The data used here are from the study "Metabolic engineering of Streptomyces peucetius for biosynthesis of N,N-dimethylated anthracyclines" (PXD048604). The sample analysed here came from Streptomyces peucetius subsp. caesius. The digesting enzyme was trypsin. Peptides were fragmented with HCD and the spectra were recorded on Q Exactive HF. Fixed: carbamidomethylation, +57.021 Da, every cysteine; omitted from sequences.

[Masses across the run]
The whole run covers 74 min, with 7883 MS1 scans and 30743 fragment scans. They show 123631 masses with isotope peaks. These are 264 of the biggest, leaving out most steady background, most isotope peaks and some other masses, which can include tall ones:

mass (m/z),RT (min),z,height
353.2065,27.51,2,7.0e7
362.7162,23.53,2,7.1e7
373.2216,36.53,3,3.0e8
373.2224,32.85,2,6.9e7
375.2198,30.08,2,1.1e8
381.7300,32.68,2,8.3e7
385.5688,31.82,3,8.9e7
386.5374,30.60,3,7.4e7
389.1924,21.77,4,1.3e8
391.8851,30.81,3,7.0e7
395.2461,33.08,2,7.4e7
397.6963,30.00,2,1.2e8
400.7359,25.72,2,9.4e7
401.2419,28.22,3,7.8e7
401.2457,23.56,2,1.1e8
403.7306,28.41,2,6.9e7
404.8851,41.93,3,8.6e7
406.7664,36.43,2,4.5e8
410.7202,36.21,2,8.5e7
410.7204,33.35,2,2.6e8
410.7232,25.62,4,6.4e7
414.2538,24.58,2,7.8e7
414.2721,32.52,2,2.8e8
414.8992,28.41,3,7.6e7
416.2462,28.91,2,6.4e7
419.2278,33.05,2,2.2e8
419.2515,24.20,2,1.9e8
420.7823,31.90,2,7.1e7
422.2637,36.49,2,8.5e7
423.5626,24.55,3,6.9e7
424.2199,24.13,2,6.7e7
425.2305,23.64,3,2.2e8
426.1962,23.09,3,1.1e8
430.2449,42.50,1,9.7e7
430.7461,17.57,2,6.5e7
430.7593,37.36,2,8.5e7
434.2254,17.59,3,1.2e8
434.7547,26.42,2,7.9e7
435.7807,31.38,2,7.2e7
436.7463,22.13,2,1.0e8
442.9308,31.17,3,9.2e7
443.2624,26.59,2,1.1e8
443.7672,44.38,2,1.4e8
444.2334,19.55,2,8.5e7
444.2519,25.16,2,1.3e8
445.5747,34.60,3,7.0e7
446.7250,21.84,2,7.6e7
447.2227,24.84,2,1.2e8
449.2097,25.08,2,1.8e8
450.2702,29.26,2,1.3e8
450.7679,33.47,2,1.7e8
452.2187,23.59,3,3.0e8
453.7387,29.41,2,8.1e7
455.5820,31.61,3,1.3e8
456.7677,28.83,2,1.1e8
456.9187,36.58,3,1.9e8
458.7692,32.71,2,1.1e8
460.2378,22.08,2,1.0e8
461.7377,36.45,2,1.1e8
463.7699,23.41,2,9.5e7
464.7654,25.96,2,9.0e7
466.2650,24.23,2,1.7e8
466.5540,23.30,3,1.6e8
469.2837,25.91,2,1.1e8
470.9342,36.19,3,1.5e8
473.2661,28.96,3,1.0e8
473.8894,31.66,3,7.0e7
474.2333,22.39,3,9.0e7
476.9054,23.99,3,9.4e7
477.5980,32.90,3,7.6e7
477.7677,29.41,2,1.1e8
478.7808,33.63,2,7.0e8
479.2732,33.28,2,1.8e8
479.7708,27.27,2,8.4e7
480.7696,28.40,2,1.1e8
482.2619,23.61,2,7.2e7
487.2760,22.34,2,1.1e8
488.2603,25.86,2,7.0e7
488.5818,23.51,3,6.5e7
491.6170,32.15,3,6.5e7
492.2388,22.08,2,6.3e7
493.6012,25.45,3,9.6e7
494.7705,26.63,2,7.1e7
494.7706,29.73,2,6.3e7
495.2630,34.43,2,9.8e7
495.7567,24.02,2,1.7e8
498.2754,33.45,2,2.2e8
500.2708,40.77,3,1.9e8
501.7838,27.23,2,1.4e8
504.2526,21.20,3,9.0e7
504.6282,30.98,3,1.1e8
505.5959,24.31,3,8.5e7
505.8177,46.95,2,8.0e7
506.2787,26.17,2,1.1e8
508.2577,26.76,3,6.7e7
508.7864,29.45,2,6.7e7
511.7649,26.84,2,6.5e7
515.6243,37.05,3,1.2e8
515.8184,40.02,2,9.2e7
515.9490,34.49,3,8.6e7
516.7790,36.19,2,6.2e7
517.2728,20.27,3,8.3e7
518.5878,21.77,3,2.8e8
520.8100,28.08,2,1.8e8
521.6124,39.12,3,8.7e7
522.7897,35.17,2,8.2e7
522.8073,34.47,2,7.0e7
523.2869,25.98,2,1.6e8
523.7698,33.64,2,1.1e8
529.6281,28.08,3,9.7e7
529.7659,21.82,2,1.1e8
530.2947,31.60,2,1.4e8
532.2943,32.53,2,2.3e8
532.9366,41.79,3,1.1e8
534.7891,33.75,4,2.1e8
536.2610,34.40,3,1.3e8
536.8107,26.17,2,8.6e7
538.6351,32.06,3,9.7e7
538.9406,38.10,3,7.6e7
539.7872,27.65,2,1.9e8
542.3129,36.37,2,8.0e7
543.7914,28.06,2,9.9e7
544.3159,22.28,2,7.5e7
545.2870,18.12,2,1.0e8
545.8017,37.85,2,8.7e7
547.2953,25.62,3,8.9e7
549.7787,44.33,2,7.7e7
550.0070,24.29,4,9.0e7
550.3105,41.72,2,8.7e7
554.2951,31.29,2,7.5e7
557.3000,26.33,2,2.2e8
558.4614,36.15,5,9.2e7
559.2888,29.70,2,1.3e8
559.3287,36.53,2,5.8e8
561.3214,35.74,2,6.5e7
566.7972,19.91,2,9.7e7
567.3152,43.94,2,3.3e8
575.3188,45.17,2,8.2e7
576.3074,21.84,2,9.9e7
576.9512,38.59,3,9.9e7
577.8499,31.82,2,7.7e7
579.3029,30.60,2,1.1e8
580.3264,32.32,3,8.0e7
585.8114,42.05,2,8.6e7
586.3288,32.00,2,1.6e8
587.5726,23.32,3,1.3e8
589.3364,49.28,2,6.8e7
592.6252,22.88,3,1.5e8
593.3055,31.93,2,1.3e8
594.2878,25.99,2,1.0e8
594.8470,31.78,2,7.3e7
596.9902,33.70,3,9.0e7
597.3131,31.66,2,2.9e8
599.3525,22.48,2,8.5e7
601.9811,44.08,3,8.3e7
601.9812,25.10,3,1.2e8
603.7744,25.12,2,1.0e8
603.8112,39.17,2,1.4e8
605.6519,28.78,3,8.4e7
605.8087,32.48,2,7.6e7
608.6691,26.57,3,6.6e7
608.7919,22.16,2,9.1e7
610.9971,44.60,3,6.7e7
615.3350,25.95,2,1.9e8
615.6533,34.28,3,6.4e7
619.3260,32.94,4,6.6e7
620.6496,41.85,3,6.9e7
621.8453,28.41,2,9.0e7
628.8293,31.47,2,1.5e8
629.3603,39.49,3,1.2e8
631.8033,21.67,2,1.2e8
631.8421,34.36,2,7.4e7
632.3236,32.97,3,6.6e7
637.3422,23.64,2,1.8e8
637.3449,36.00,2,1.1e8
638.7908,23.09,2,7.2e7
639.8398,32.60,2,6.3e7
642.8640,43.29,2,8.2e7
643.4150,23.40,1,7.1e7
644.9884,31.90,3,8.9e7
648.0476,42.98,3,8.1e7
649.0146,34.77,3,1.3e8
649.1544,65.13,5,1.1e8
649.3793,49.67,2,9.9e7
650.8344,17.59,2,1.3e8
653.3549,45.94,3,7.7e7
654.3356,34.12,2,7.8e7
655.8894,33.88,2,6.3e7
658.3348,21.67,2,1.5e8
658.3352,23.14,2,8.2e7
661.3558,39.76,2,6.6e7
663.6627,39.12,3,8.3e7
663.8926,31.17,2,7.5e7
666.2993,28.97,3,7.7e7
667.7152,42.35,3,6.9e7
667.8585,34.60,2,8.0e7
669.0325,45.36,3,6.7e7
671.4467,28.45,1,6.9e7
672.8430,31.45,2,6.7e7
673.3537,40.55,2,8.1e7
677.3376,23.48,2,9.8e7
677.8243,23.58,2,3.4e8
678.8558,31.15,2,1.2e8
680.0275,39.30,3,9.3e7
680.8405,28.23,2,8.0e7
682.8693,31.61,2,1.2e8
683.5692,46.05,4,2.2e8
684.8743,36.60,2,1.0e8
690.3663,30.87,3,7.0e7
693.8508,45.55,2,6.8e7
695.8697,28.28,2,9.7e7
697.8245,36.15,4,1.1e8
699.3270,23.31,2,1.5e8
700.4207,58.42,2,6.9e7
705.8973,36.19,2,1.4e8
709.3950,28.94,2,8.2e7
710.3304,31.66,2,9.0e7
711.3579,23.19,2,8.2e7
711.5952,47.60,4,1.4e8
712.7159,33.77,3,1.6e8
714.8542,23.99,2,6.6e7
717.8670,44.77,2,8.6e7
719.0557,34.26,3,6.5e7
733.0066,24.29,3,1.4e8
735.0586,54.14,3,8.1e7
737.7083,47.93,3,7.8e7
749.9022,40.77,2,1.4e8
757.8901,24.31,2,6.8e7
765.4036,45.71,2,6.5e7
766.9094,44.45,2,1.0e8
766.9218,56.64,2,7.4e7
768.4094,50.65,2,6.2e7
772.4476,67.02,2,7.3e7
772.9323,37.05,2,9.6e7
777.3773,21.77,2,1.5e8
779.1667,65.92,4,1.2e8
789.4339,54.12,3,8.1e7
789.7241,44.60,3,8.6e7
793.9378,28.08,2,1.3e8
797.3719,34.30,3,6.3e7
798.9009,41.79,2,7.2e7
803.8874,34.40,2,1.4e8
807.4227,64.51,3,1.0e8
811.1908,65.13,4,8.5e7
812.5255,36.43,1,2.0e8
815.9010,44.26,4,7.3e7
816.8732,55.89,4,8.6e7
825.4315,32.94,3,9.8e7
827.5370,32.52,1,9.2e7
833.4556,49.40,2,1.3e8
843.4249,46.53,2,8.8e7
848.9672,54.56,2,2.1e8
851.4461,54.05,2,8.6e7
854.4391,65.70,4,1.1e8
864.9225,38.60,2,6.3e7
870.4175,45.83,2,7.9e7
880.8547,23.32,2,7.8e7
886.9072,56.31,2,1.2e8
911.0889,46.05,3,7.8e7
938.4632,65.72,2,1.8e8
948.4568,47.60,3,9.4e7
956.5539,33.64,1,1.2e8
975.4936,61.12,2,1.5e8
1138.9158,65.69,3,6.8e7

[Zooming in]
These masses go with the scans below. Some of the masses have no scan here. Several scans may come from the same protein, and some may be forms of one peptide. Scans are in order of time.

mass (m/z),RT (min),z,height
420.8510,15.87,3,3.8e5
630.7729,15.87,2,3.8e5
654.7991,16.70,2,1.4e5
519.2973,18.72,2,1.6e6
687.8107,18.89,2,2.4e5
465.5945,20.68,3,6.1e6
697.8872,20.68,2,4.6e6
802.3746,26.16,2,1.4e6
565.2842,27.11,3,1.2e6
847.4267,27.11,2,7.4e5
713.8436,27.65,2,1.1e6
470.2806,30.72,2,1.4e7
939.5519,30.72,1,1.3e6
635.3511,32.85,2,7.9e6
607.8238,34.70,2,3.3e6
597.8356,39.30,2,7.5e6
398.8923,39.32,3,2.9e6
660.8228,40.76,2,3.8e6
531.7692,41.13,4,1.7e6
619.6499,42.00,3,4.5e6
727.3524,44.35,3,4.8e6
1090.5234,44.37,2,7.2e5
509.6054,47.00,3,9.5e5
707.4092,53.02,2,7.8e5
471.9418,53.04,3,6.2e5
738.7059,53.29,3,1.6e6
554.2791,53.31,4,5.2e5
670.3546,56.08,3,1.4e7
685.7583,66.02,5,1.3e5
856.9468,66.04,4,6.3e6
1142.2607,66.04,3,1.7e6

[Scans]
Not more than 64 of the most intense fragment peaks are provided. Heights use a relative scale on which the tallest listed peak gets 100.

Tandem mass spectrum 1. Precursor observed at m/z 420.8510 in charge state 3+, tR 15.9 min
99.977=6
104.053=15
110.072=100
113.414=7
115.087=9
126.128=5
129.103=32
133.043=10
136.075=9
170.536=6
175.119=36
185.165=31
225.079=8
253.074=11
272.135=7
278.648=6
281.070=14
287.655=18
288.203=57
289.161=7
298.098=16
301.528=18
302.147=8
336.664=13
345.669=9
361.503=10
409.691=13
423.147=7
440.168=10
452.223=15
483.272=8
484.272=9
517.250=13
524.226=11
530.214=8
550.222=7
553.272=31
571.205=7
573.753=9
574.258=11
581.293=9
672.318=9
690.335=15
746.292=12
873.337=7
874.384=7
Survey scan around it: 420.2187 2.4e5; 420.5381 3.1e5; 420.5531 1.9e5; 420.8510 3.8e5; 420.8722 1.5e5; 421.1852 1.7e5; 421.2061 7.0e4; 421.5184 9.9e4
Interpreted peaks: 175.119 is y1; 289.161 is y2; 452.223 is y3; 553.272 is y4; 690.335 is y5; 345.669 is y5(2+); 298.098 is b2; 440.168 is b4; 571.205 is b5; 272.135 is y2-NH3; 672.318 is y5-H2O; 336.664 is y5-H2O(2+); 874.384 is y7-H2O; 133.043 is a1; 104.053 is imm. M; 110.072 is imm. H; 136.075 is imm. Y
Candidate: CHAAMHTYNR
Estimated confidence: very high, 99%
Source protein: Zf-TFIIB domain-containing protein (OGH68_06410, A0ABY6I2K1)

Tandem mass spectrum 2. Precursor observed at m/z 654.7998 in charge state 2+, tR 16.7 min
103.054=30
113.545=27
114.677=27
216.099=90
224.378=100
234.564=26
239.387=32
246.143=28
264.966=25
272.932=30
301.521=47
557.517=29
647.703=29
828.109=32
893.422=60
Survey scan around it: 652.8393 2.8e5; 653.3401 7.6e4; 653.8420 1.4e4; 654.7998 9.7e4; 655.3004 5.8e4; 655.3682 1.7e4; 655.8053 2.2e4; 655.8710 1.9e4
Interpreted peaks: 216.099 is b2
Candidate: TNFTQSEYYR
Estimated confidence: very low, 30%

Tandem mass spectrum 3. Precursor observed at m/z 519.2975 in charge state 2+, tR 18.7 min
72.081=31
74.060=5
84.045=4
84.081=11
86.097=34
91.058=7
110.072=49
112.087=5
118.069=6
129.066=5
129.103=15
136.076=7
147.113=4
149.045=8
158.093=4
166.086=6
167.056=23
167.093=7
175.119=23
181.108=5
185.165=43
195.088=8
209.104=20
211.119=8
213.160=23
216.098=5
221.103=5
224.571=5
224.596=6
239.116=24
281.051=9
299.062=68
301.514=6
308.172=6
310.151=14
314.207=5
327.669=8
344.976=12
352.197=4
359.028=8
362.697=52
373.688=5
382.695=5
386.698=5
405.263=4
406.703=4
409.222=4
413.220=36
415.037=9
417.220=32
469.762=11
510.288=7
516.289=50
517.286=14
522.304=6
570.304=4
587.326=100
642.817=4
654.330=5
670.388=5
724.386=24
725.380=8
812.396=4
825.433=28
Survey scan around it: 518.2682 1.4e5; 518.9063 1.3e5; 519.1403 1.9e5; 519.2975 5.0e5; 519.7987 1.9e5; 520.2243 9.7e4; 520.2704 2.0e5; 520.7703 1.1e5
Interpreted peaks: 175.119 is y1; 417.220 is y4; 516.289 is y5; 587.326 is y6; 724.386 is y7; 362.697 is y7(2+); 825.433 is y8; 413.220 is y8(2+); 469.762 is y9(2+); 213.160 is b2; 314.207 is b3; 522.304 is b5; 158.093 is y1-NH3; 570.304 is y6-NH3; 185.165 is a2; 510.288 is parent-H2O(2+); 129.066 is internal GA; 181.108 is internal HA-CO; 209.104 is internal HA; 211.119 is internal TH-CO; 221.103 is internal TH-H2O; 239.116 is internal TH; 308.172 is internal HAV; 310.151 is internal THA; 352.197 is internal LTH; 409.222 is internal THAV; 72.081 is imm. V; 74.060 is imm. T; 86.097 is imm. L/I; 110.072 is imm. H; 112.087 is imm. R-NH3
Candidate: VLTHAVGANR
Estimated confidence: very high, 99%

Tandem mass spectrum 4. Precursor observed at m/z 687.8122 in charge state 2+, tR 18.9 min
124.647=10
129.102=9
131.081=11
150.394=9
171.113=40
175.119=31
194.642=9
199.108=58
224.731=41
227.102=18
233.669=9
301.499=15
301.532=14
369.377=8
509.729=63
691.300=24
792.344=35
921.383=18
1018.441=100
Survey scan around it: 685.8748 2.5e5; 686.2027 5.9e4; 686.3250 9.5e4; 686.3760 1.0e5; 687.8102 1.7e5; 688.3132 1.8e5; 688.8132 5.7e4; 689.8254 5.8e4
Interpreted peaks: 175.119 is y1; 691.300 is y6; 792.344 is y7; 921.383 is y8; 1018.441 is y9; 509.729 is y9(2+); 131.081 is a2; 171.113 is internal PT-CO; 199.108 is internal PT; 227.102 is internal PE
Candidate: SAPTPETAENSDR
Estimated confidence: high, 90%
Source protein: MoxR family ATPase (OGH68_13705, A0ABY6I616)

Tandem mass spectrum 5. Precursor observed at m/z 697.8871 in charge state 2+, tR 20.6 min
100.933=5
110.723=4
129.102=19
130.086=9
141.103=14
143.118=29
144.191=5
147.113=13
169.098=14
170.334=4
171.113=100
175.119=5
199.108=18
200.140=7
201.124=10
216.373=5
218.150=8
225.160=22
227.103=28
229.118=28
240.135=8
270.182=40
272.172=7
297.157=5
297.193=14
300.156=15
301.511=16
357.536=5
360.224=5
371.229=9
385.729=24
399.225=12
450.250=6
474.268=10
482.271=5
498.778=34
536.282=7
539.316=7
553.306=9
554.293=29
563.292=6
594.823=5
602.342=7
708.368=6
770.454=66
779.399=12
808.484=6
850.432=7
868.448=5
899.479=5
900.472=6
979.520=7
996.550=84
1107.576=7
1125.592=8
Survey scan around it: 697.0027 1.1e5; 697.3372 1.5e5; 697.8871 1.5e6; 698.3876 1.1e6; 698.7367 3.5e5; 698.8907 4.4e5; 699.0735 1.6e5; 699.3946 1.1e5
Interpreted peaks: 147.113 is y1; 218.150 is y2; 360.224 is y4; 474.268 is y5; 770.454 is y8; 385.729 is y8(2+); 450.250 is y9(2+); 996.550 is y10; 498.778 is y10(2+); 1125.592 is y11; 171.113 is b2; 270.182 is b3; 399.225 is b4; 129.102 is y1-H2O; 130.086 is y1-NH3; 200.140 is y2-H2O; 201.124 is y2-NH3; 979.520 is y10-NH3; 1107.576 is y11-H2O; 554.293 is y11-H2O(2+); 143.118 is a2; 371.229 is a4; 141.103 is internal PA-CO; 169.098 is internal PA; 199.108 is internal EP-CO; 227.103 is internal EP; 229.118 is internal VE; 297.193 is internal PAK; 300.156 is internal AVE; 482.271 is internal PAKNA; 553.306 is internal PAKNAA
Candidate: VAVEPEPAKNAAAK
Estimated confidence: very high, 99%

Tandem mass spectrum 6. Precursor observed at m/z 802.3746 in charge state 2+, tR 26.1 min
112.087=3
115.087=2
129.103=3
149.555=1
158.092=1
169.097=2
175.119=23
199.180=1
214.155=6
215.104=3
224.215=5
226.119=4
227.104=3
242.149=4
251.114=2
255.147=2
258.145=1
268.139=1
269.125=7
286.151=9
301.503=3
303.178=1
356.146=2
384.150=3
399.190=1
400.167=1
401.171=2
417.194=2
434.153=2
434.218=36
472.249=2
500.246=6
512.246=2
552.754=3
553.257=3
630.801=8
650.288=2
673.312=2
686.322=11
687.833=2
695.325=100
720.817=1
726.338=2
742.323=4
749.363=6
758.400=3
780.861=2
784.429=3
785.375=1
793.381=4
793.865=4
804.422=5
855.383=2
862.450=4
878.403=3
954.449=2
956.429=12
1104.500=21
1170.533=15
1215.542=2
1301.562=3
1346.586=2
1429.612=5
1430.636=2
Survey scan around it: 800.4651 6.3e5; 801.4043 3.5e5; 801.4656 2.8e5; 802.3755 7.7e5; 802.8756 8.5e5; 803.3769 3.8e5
Interpreted peaks: none
Candidate: no reliable match

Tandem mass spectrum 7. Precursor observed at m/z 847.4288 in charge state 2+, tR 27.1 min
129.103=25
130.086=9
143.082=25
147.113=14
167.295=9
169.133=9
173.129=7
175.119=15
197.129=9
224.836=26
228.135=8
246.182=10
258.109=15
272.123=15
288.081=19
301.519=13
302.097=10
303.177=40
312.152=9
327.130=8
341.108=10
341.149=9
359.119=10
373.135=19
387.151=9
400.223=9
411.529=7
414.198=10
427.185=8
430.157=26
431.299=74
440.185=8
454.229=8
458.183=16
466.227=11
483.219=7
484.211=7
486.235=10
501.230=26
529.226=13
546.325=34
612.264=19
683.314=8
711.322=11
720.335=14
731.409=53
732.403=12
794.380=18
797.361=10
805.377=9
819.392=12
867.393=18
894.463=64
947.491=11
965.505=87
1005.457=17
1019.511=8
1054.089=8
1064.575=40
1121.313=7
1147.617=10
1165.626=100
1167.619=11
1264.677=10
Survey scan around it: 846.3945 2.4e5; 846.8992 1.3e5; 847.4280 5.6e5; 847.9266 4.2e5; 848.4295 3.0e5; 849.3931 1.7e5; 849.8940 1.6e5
Interpreted peaks: 147.113 is y1; 246.182 is y2; 431.299 is y4; 546.325 is y5; 731.409 is y7; 894.463 is y8; 965.505 is y9; 1064.575 is y10; 1165.626 is y11; 143.082 is b2; 258.109 is b3; 373.135 is b4; 430.157 is b5; 529.226 is b6; 129.103 is y1-H2O; 130.086 is y1-NH3; 1147.617 is y11-H2O; 612.264 is b7-H2O; 501.230 is a6; 272.123 is internal DGV; 288.081 is internal DDG; 302.097 is internal ADD; 359.119 is internal ADDG; 387.151 is internal DDGV
Candidate: AADDGVTVAYGQN(deam)GKVK
Estimated confidence: very high, 99%

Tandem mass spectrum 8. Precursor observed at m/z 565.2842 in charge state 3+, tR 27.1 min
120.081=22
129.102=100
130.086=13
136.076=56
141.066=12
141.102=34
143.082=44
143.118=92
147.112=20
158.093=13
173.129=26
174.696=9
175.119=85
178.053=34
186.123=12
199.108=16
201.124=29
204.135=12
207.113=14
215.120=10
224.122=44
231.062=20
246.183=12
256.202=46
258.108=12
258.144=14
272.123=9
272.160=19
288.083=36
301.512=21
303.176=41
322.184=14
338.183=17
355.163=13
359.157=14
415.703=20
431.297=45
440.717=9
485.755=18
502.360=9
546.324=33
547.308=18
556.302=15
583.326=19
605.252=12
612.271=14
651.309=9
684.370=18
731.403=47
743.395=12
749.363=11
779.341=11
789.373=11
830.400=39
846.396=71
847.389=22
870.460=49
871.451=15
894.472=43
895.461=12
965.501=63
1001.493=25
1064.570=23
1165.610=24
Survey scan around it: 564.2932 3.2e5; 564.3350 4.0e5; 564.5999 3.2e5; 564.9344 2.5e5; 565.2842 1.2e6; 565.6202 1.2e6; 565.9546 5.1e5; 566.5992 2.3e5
Same neutral mass as scan 7, in a different charge state and at about the same time. Shared peaks include scan 7's y2, y4, y5, y7, y8, y9, y10 and y11.
Interpreted peaks: 147.112 is y1; 246.183 is y2; 431.297 is y4; 546.324 is y5; 731.403 is y7; 894.472 is y8; 965.501 is y9; 1064.570 is y10; 1165.610 is y11; 143.082 is b2; 258.108 is b3; 129.102 is y1-H2O; 130.086 is y1-NH3; 258.144 is internal GVT; 272.123 is internal DGV; 272.160 is internal TVA; 288.083 is internal DDG; 136.076 is imm. Y
Candidate: AADDGVTVAYGQN(deam)GKVK
Estimated confidence: very high, 99%

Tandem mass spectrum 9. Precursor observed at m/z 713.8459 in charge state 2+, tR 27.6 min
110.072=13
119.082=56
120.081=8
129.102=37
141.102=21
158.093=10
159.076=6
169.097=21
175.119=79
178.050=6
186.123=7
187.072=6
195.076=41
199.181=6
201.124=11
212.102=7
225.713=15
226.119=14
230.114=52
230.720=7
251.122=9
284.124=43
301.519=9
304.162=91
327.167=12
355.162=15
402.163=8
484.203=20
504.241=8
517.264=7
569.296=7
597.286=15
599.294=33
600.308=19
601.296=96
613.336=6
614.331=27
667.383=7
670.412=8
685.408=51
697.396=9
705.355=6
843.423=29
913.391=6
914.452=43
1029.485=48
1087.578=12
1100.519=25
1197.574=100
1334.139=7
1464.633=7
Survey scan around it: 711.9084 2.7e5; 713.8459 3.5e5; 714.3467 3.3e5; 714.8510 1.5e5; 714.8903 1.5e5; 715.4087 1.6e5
Interpreted peaks: 175.119 is y1; 304.162 is y2; 504.241 is y4; 601.296 is y5; 843.423 is y7; 914.452 is y8; 1029.485 is y9; 1100.519 is y10; 1197.574 is y11; 599.294 is y11(2+); 230.114 is b2; 327.167 is b3; 158.093 is y1-NH3; 212.102 is b2-H2O; 141.102 is internal PA-CO; 159.076 is internal AD-CO; 169.097 is internal PA; 187.072 is internal AD; 226.119 is internal QP; 284.124 is internal PAD; 355.162 is internal PADA; 484.203 is internal PADAE; 597.286 is internal PADAEL
Candidate: TQPADAELPAEER
Estimated confidence: very high, 99%

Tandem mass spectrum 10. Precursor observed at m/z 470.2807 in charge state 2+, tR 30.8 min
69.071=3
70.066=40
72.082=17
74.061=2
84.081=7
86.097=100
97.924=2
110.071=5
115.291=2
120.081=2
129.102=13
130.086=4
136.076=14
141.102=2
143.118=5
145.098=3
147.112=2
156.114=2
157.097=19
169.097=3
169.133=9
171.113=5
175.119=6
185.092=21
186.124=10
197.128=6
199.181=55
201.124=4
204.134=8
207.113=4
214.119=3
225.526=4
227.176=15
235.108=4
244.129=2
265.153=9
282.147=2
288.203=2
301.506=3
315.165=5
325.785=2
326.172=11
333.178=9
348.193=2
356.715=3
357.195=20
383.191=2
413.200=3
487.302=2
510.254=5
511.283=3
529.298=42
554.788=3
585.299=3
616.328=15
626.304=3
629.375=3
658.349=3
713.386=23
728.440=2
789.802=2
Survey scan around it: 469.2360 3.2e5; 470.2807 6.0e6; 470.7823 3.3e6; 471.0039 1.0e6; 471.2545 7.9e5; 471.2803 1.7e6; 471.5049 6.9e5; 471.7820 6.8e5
Interpreted peaks: 147.112 is y1; 204.134 is y2; 333.178 is y3; 529.298 is y5; 265.153 is y5(2+); 616.328 is y6; 713.386 is y7; 357.195 is y7(2+); 227.176 is b2; 129.102 is y1-H2O; 130.086 is y1-NH3; 186.124 is y2-H2O; 315.165 is y3-H2O; 511.283 is y5-H2O; 348.193 is y7-H2O(2+); 199.181 is a2; 157.097 is internal PS-CO; 169.133 is internal PV-CO; 185.092 is internal PS; 197.128 is internal PV; 282.147 is internal PSP; 326.172 is internal PVE; 383.191 is internal PVEG; 413.200 is internal SPVE; 510.254 is internal PSPVE; 70.066 is imm. P; 72.082 is imm. V; 84.081 is imm. K-NH3; 86.097 is imm. L/I
Candidate: ILPSPVEGK
Estimated confidence: very high, 99%

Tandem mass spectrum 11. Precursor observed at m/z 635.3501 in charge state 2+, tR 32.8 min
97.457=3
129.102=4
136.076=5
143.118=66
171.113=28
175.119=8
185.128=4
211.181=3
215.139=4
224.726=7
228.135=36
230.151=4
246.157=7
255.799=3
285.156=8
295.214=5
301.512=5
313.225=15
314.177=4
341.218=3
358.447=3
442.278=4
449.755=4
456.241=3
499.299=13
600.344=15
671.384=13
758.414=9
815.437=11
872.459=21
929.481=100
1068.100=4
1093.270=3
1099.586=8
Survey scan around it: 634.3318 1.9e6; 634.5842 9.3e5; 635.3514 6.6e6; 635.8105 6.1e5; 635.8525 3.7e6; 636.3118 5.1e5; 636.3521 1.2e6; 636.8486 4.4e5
Interpreted peaks: 175.119 is y1; 246.157 is y2; 442.278 is y4; 499.299 is y5; 600.344 is y6; 671.384 is y7; 758.414 is y8; 815.437 is y9; 872.459 is y10; 929.481 is y11; 1099.586 is y13; 171.113 is b2; 228.135 is b3; 341.218 is b4; 456.241 is y11-H2O(2+); 143.118 is a2; 313.225 is a4; 285.156 is internal GIGG
Candidate: GIGIGGGSATGPVAR
Estimated confidence: very high, 99%

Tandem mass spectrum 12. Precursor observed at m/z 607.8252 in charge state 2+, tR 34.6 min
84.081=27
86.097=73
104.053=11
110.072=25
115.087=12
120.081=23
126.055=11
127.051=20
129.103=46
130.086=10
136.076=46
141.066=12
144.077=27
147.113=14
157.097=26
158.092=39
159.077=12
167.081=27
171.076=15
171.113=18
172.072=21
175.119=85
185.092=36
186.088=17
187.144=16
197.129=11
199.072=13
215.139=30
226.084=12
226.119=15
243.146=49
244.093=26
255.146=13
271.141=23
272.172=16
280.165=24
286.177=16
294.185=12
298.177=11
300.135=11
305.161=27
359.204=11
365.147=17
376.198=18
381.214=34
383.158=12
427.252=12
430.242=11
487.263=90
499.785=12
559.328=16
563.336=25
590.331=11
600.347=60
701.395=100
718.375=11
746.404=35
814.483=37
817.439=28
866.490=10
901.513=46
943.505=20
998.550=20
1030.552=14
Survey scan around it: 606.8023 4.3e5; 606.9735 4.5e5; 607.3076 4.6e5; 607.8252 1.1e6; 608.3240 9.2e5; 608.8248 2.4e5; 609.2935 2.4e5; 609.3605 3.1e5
Interpreted peaks: 175.119 is y1; 272.172 is y2; 359.204 is y3; 430.242 is y4; 487.263 is y5; 600.347 is y6; 701.395 is y7; 814.483 is y8; 901.513 is y9; 499.785 is y10(2+); 158.092 is y1-NH3; 255.146 is y2-NH3; 199.072 is b2-H2O; 383.158 is b4-H2O; 280.165 is internal PSL-H2O; 298.177 is internal PSL; 86.097 is imm. L/I
Candidate: ESPSLTLGASPR
Estimated confidence: very high, 99%
Source protein: MoxR family ATPase (OGH68_13705, A0ABY6I616)

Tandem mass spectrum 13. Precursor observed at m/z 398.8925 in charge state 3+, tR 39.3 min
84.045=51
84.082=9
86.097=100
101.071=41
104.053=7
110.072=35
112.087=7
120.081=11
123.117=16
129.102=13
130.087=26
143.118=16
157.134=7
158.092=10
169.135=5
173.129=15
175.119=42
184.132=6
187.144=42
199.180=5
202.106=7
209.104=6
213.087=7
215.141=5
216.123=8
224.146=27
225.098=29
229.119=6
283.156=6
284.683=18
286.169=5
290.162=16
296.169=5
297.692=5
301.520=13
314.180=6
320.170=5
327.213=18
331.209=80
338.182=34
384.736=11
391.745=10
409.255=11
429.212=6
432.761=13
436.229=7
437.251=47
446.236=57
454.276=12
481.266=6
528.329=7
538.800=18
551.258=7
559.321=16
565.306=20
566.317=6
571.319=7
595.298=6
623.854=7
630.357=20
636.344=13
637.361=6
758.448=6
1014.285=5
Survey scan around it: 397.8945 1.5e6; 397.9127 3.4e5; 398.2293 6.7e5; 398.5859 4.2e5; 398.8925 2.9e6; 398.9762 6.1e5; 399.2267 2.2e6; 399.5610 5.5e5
Interpreted peaks: 175.119 is y1; 331.209 is y3; 446.236 is y4; 559.321 is y5; 630.357 is y6; 225.098 is b2; 338.182 is b3; 437.251 is b4; 565.306 is b5; 283.156 is b5(2+); 636.344 is b6; 158.092 is y1-NH3; 314.180 is y3-NH3; 429.212 is y4-NH3; 320.170 is b3-H2O; 409.255 is a4; 229.119 is internal LD; 84.045 is imm. Q-NH3; 86.097 is imm. L/I; 101.071 is imm. Q; 110.072 is imm. H; 112.087 is imm. R-NH3
Candidate: HSLVQALDGVR
Estimated confidence: very high, 99%

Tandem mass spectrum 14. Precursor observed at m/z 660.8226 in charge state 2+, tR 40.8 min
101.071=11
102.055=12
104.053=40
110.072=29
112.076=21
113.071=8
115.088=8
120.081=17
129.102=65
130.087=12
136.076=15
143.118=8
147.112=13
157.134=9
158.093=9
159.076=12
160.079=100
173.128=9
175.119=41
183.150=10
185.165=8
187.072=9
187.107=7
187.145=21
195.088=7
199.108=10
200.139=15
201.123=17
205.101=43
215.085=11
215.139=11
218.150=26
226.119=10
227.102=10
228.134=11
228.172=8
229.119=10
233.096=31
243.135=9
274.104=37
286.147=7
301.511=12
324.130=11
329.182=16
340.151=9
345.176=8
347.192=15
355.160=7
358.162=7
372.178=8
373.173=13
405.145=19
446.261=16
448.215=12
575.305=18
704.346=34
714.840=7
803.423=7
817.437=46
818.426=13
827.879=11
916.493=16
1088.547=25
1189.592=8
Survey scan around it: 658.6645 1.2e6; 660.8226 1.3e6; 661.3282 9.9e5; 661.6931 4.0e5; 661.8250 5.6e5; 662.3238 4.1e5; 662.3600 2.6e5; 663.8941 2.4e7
Interpreted peaks: 147.112 is y1; 218.150 is y2; 347.192 is y3; 446.261 is y4; 575.305 is y5; 704.346 is y6; 817.437 is y7; 916.493 is y8; 1088.547 is y10; 1189.592 is y11; 233.096 is b2; 405.145 is b4; 129.102 is y1-H2O; 130.087 is y1-NH3; 200.139 is y2-H2O; 201.123 is y2-NH3; 329.182 is y3-H2O; 215.085 is b2-H2O; 205.101 is a2; 274.104 is internal TGD; 340.151 is internal EEV-H2O; 358.162 is internal EEV; 372.178 is internal IEE; 373.173 is internal TGDV; 102.055 is imm. E; 104.053 is imm. M
Candidate: MTGDVIEEVEAK
Estimated confidence: very high, 99%

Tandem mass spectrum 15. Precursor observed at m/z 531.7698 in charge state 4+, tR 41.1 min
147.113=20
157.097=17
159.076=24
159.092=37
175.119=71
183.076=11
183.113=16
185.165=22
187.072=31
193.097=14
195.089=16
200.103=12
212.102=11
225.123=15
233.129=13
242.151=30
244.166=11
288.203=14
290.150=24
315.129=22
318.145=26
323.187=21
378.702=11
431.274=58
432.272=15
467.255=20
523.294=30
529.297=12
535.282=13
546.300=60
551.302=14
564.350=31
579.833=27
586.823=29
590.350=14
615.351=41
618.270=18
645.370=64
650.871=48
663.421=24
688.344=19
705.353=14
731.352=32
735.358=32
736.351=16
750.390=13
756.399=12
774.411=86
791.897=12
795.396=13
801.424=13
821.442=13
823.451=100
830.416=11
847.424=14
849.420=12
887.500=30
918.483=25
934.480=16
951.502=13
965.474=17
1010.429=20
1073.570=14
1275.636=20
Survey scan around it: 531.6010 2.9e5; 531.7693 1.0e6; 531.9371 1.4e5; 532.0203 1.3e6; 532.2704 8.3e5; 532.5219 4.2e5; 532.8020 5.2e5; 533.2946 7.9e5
Interpreted peaks: 175.119 is y1; 431.274 is y3; 546.300 is y4; 645.370 is y5; 323.187 is y5(2+); 774.411 is y6; 887.500 is y7; 1073.570 is y8; 1275.636 is y10; 735.358 is y12(2+); 791.897 is y13(2+); 849.420 is b9; 756.399 is y6-H2O; 378.702 is y6-H2O(2+); 847.424 is y14-NH3(2+); 731.352 is b14-H2O(2+); 315.129 is internal GEQ; 159.092 is imm. W
Candidate: AGVGEQLGHSDWLEVDQKR
Estimated confidence: very high, 99%

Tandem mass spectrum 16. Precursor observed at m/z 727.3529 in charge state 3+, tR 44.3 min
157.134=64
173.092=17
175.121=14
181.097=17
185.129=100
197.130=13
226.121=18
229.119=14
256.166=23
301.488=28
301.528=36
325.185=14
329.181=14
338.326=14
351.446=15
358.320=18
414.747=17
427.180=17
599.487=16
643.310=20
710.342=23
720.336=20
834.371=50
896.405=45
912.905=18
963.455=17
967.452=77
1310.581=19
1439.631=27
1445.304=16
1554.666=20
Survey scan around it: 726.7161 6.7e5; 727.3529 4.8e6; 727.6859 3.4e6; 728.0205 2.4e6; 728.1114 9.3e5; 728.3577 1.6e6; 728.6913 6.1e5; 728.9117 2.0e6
Interpreted peaks: 710.342 is y5; 896.405 is y7; 967.452 is y8; 1310.581 is y11; 1439.631 is y12; 1554.666 is y13; 834.371 is y14(2+); 185.129 is b2; 256.166 is b3; 157.134 is a2; 173.092 is internal AT; 229.119 is internal LD; 329.181 is internal ATGV
Candidate: LAATGVLDEDDIAGEYERDK
Estimated confidence: high, 90%

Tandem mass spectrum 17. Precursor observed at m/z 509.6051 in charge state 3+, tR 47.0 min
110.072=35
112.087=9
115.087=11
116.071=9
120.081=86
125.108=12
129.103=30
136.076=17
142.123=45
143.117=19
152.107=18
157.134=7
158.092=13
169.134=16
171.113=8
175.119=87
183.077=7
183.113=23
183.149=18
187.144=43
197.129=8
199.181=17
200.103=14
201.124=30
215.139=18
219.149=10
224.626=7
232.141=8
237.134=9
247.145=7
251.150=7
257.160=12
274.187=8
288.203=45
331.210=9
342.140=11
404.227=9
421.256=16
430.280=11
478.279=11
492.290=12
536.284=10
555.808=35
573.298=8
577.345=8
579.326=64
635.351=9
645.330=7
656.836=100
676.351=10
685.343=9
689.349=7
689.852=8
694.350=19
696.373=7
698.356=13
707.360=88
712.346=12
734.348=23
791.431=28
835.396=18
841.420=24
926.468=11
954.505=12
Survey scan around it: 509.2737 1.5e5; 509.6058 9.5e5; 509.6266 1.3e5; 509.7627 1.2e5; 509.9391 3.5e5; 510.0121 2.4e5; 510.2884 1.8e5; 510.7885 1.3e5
Interpreted peaks: 175.119 is y1; 274.187 is y2; 421.256 is y3; 492.290 is y4; 579.326 is y5; 694.350 is y6; 841.420 is y7; 954.505 is y8; 555.808 is y9(2+); 656.836 is y11(2+); 707.360 is y12(2+); 215.139 is b2; 573.298 is b5; 158.092 is y1-NH3; 257.160 is y2-NH3; 404.227 is y3-NH3; 698.356 is y12-H2O(2+); 197.129 is b2-H2O; 187.144 is a2; 219.149 is internal FV-CO; 247.145 is internal FV; 112.087 is imm. R-NH3; 120.081 is imm. F
Candidate: LTSDRIFDSAFVR
Estimated confidence: very high, 99%

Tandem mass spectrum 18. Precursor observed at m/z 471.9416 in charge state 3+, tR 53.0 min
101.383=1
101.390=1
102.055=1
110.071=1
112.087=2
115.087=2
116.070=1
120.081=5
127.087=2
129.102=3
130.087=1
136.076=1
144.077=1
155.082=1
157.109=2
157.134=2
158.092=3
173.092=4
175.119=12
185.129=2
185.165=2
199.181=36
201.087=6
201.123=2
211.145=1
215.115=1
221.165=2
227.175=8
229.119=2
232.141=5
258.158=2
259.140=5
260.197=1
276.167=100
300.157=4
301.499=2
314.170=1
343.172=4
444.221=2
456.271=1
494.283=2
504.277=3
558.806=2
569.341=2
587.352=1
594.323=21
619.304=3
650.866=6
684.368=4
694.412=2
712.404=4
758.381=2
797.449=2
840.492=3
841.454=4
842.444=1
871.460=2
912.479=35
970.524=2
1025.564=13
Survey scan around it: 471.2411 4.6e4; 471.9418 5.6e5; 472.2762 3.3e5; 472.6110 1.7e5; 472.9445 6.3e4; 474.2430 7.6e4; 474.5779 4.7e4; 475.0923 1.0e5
Interpreted peaks: 175.119 is y1; 276.167 is y2; 504.277 is y4; 619.304 is y5; 494.283 is y8(2+); 558.806 is y9(2+); 594.323 is y10(2+); 650.866 is y11(2+); 227.175 is b2; 157.109 is y1-H2O; 158.092 is y1-NH3; 258.158 is y2-H2O; 259.140 is y2-NH3; 758.381 is y6-NH3; 871.460 is y7-NH3; 970.524 is y8-NH3; 199.181 is a2; 157.134 is internal LA-CO; 173.092 is internal AE-CO; 185.129 is internal LA; 201.087 is internal AE; 201.123 is internal EV-CO; 229.119 is internal EV; 300.157 is internal AEV; 314.170 is internal LAE; 102.055 is imm. E; 112.087 is imm. R-NH3
Candidate: LLAEVIRDLDTR
Estimated confidence: very high, 99%

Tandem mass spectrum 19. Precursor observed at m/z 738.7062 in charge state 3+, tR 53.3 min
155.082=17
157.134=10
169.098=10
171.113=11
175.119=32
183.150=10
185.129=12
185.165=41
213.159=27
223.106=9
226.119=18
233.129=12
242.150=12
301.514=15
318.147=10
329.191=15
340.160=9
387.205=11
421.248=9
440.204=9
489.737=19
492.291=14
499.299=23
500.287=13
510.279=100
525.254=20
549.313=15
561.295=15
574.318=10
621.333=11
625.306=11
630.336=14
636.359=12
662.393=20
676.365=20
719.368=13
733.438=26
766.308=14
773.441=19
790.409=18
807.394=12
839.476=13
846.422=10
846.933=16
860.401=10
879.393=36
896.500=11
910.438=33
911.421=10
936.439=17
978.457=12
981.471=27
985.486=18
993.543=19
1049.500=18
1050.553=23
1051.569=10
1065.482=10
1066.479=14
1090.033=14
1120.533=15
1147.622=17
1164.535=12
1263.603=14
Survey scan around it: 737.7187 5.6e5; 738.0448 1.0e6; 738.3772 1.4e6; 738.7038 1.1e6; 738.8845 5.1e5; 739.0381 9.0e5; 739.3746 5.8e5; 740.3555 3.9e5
Interpreted peaks: 175.119 is y1; 549.313 is y4; 662.393 is y5; 733.438 is y6; 896.500 is y7; 993.543 is y8; 1050.553 is y9; 1147.622 is y10; 574.318 is y10(2+); 185.129 is b2; 421.248 is b4; 492.291 is b5; 621.333 is b6; 807.394 is b8; 936.439 is b9; 1065.482 is b10; 630.336 is y11-NH3(2+); 157.134 is a2; 1066.479 is b10 13C
Candidate: AIVHAEEGEEPGPYAINFLR picked at isotope +2
Estimated confidence: high, 90%

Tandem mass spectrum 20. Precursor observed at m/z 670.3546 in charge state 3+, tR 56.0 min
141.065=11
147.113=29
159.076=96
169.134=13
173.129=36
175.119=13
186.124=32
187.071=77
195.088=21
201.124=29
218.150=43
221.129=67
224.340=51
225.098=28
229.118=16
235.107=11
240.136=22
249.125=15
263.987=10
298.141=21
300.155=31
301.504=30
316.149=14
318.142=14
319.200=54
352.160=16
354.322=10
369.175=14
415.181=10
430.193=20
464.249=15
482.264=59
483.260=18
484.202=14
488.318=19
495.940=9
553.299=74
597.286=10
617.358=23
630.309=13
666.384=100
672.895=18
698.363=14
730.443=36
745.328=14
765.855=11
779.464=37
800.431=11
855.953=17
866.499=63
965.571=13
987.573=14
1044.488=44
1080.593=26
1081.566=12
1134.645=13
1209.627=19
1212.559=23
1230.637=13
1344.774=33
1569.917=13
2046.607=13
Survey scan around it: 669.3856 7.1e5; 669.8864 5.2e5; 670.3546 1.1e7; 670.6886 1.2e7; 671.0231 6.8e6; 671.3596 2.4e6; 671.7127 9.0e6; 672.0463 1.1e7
Interpreted peaks: 147.113 is y1; 218.150 is y2; 319.200 is y3; 482.264 is y4; 553.299 is y5; 666.384 is y6; 779.464 is y7; 866.499 is y8; 965.571 is y9; 1080.593 is y10; 1209.627 is y11; 187.071 is b2; 300.155 is b3; 415.181 is b4; 1044.488 is b10; 201.124 is y2-NH3; 464.249 is y4-H2O; 484.202 is b5-H2O; 597.286 is b6-H2O; 159.076 is a2; 186.124 is internal GK; 229.118 is internal LD; 235.107 is internal AY; 298.141 is internal LDS-H2O; 316.149 is internal LDS; 430.193 is internal GKED
Candidate: DALDSIGKEDVSILAYTAK
Estimated confidence: very high, 99%

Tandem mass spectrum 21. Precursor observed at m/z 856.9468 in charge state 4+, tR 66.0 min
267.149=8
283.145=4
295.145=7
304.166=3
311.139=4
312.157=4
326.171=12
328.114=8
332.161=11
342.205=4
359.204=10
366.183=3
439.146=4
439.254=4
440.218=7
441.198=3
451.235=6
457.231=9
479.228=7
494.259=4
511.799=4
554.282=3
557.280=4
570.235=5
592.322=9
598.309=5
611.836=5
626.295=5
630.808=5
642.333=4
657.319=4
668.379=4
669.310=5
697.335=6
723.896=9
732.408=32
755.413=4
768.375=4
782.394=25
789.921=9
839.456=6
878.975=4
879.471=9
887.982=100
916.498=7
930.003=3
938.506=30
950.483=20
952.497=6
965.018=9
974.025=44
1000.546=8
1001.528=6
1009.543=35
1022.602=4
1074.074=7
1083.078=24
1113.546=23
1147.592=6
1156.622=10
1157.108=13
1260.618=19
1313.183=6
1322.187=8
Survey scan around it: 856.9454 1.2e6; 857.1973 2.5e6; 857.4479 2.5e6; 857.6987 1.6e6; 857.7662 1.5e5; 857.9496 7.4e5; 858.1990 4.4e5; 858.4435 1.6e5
Interpreted peaks: 359.204 is y3; 511.799 is y9(2+); 611.836 is y11(2+); 668.379 is y12(2+); 732.408 is y13(2+); 789.921 is y14(2+); 839.456 is y15(2+); 887.982 is y16(2+); 592.322 is y16(3+); 938.506 is y17(2+); 974.025 is y18(2+); 1009.543 is y19(2+); 1083.078 is y20(2+); 1156.622 is y21(2+); 1322.187 is y24(2+); 342.205 is b3; 457.231 is b4; 554.282 is b5; 669.310 is b6; 782.394 is b7; 950.483 is b9; 1113.546 is b10; 1260.618 is b11; 642.333 is y6-NH3; 755.413 is y7-NH3; 723.896 is y13-NH3(2+); 878.975 is y16-H2O(2+); 879.471 is y16-NH3(2+); 965.018 is y18-H2O(2+); 1000.546 is y19-H2O(2+); 1074.074 is y20-H2O(2+); 1313.183 is y24-H2O(2+); 267.149 is internal FF-CO; 283.145 is internal YF-CO; 295.145 is internal FF; 311.139 is internal YF; 312.157 is internal PVD; 326.171 is internal PDL; 328.114 is internal DPD; 332.161 is internal PAY; 366.183 is internal FFA; 441.198 is internal VEDP; 479.228 is internal PAYF; 494.259 is internal PDLPA; 626.295 is internal PAYFF; 697.335 is internal PAYFFA
Candidate: LVEDPDLPAYFFAATPVDQLAELHLGSRPSR
Estimated confidence: very high, 99%

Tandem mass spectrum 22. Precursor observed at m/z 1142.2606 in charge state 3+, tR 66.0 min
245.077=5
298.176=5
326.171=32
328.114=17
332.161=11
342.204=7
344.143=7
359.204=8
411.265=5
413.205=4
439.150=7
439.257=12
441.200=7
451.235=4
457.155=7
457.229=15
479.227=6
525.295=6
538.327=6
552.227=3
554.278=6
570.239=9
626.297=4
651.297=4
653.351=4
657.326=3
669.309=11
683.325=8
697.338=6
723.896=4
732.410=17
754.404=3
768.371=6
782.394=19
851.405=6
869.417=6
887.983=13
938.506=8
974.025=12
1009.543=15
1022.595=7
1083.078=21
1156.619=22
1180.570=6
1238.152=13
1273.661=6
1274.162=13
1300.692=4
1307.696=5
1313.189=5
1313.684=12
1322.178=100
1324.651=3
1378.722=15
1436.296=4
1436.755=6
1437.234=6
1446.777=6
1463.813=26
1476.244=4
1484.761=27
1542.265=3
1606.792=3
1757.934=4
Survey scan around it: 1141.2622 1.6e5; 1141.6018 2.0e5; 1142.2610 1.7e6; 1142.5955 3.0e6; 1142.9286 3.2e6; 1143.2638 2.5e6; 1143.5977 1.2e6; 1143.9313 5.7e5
Same neutral mass as scan 21, in a different charge state and at about the same time. The peaks in common include that scan's y13(2+), y16(2+), y17(2+), y18(2+), y19(2+), y20(2+), y21(2+) and y24(2+).
Interpreted peaks: 359.204 is y3; 1022.595 is y9; 1463.813 is y13; 732.410 is y13(2+); 887.983 is y16(2+); 938.506 is y17(2+); 974.025 is y18(2+); 1009.543 is y19(2+); 1083.078 is y20(2+); 1156.619 is y21(2+); 1238.152 is y22(2+); 1273.661 is y23(2+); 1322.178 is y24(2+); 1378.722 is y25(2+); 1484.761 is y27(2+); 1542.265 is y28(2+); 1606.792 is y29(2+); 342.204 is b3; 457.229 is b4; 554.278 is b5; 669.309 is b6; 782.394 is b7; 1446.777 is y13-NH3; 723.896 is y13-NH3(2+); 1757.934 is y16-NH3; 1313.189 is y24-H2O(2+); 1313.684 is y24-NH3(2+); 1476.244 is y27-NH3(2+); 651.297 is b6-H2O; 754.404 is a7; 245.077 is internal ED; 298.176 is internal TPV; 326.171 is internal PDL; 328.114 is internal DPD; 332.161 is internal PAY; 344.143 is internal VED; 413.205 is internal TPVD; 441.200 is internal VEDP; 457.155 is internal EDPD; 479.227 is internal PAYF; 626.297 is internal PAYFF; 657.326 is internal PDLPAY; 697.338 is internal PAYFFA; 1274.162 is y23(2+) 13C
Candidate: LVEDPDLPAYFFAATPVDQLAELHLGSRPSR
Estimated confidence: very high, 99%

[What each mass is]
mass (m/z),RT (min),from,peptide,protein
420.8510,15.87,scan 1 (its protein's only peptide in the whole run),CHAAMHTYNR,Zf-TFIIB domain-containing protein (A0ABY6I2K1) (rests on one peptide)
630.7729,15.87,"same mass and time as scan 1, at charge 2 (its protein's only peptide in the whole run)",CHAAMHTYNR,Zf-TFIIB domain-containing protein (A0ABY6I2K1) (rests on one peptide)
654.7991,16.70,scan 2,TNFTQSEYYR (only a guess),-
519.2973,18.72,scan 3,VLTHAVGANR,-
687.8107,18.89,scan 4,SAPTPETAENSDR,MoxR family ATPase (A0ABY6I616)
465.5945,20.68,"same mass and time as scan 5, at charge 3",VAVEPEPAKNAAAK,-
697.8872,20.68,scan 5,VAVEPEPAKNAAAK,-
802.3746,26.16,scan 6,unknown,-
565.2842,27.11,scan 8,AADDGVTVAYGQN(deam)GKVK,-
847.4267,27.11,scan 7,AADDGVTVAYGQN(deam)GKVK,-
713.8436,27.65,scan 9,TQPADAELPAEER,-
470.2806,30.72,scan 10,ILPSPVEGK,-
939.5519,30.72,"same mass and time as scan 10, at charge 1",ILPSPVEGK,-
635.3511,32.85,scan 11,GIGIGGGSATGPVAR,-
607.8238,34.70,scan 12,ESPSLTLGASPR,MoxR family ATPase (A0ABY6I616)
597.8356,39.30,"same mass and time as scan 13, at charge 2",HSLVQALDGVR,-
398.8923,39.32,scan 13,HSLVQALDGVR,-
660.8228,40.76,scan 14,MTGDVIEEVEAK,-
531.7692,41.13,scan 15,AGVGEQLGHSDWLEVDQKR,-
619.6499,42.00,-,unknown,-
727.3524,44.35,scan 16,LAATGVLDEDDIAGEYERDK,-
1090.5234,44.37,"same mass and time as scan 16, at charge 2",LAATGVLDEDDIAGEYERDK,-
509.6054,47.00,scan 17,LTSDRIFDSAFVR,-
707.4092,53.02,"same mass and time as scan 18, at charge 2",LLAEVIRDLDTR,-
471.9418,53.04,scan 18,LLAEVIRDLDTR,-
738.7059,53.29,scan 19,AIVHAEEGEEPGPYAINFLR picked at isotope +2,-
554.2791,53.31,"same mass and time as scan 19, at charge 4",AIVHAEEGEEPGPYAINFLR picked at isotope +2,-
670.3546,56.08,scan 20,DALDSIGKEDVSILAYTAK,-
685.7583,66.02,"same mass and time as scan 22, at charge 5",LVEDPDLPAYFFAATPVDQLAELHLGSRPSR,-
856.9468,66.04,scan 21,LVEDPDLPAYFFAATPVDQLAELHLGSRPSR,-
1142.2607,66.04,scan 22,LVEDPDLPAYFFAATPVDQLAELHLGSRPSR,-

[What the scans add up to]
- Scans 4 and 12: 2 peptides of MoxR family ATPase (OGH68_13705, A0ABY6I616). These scans cover residues 2-14 and 250-261 of its 327 residues.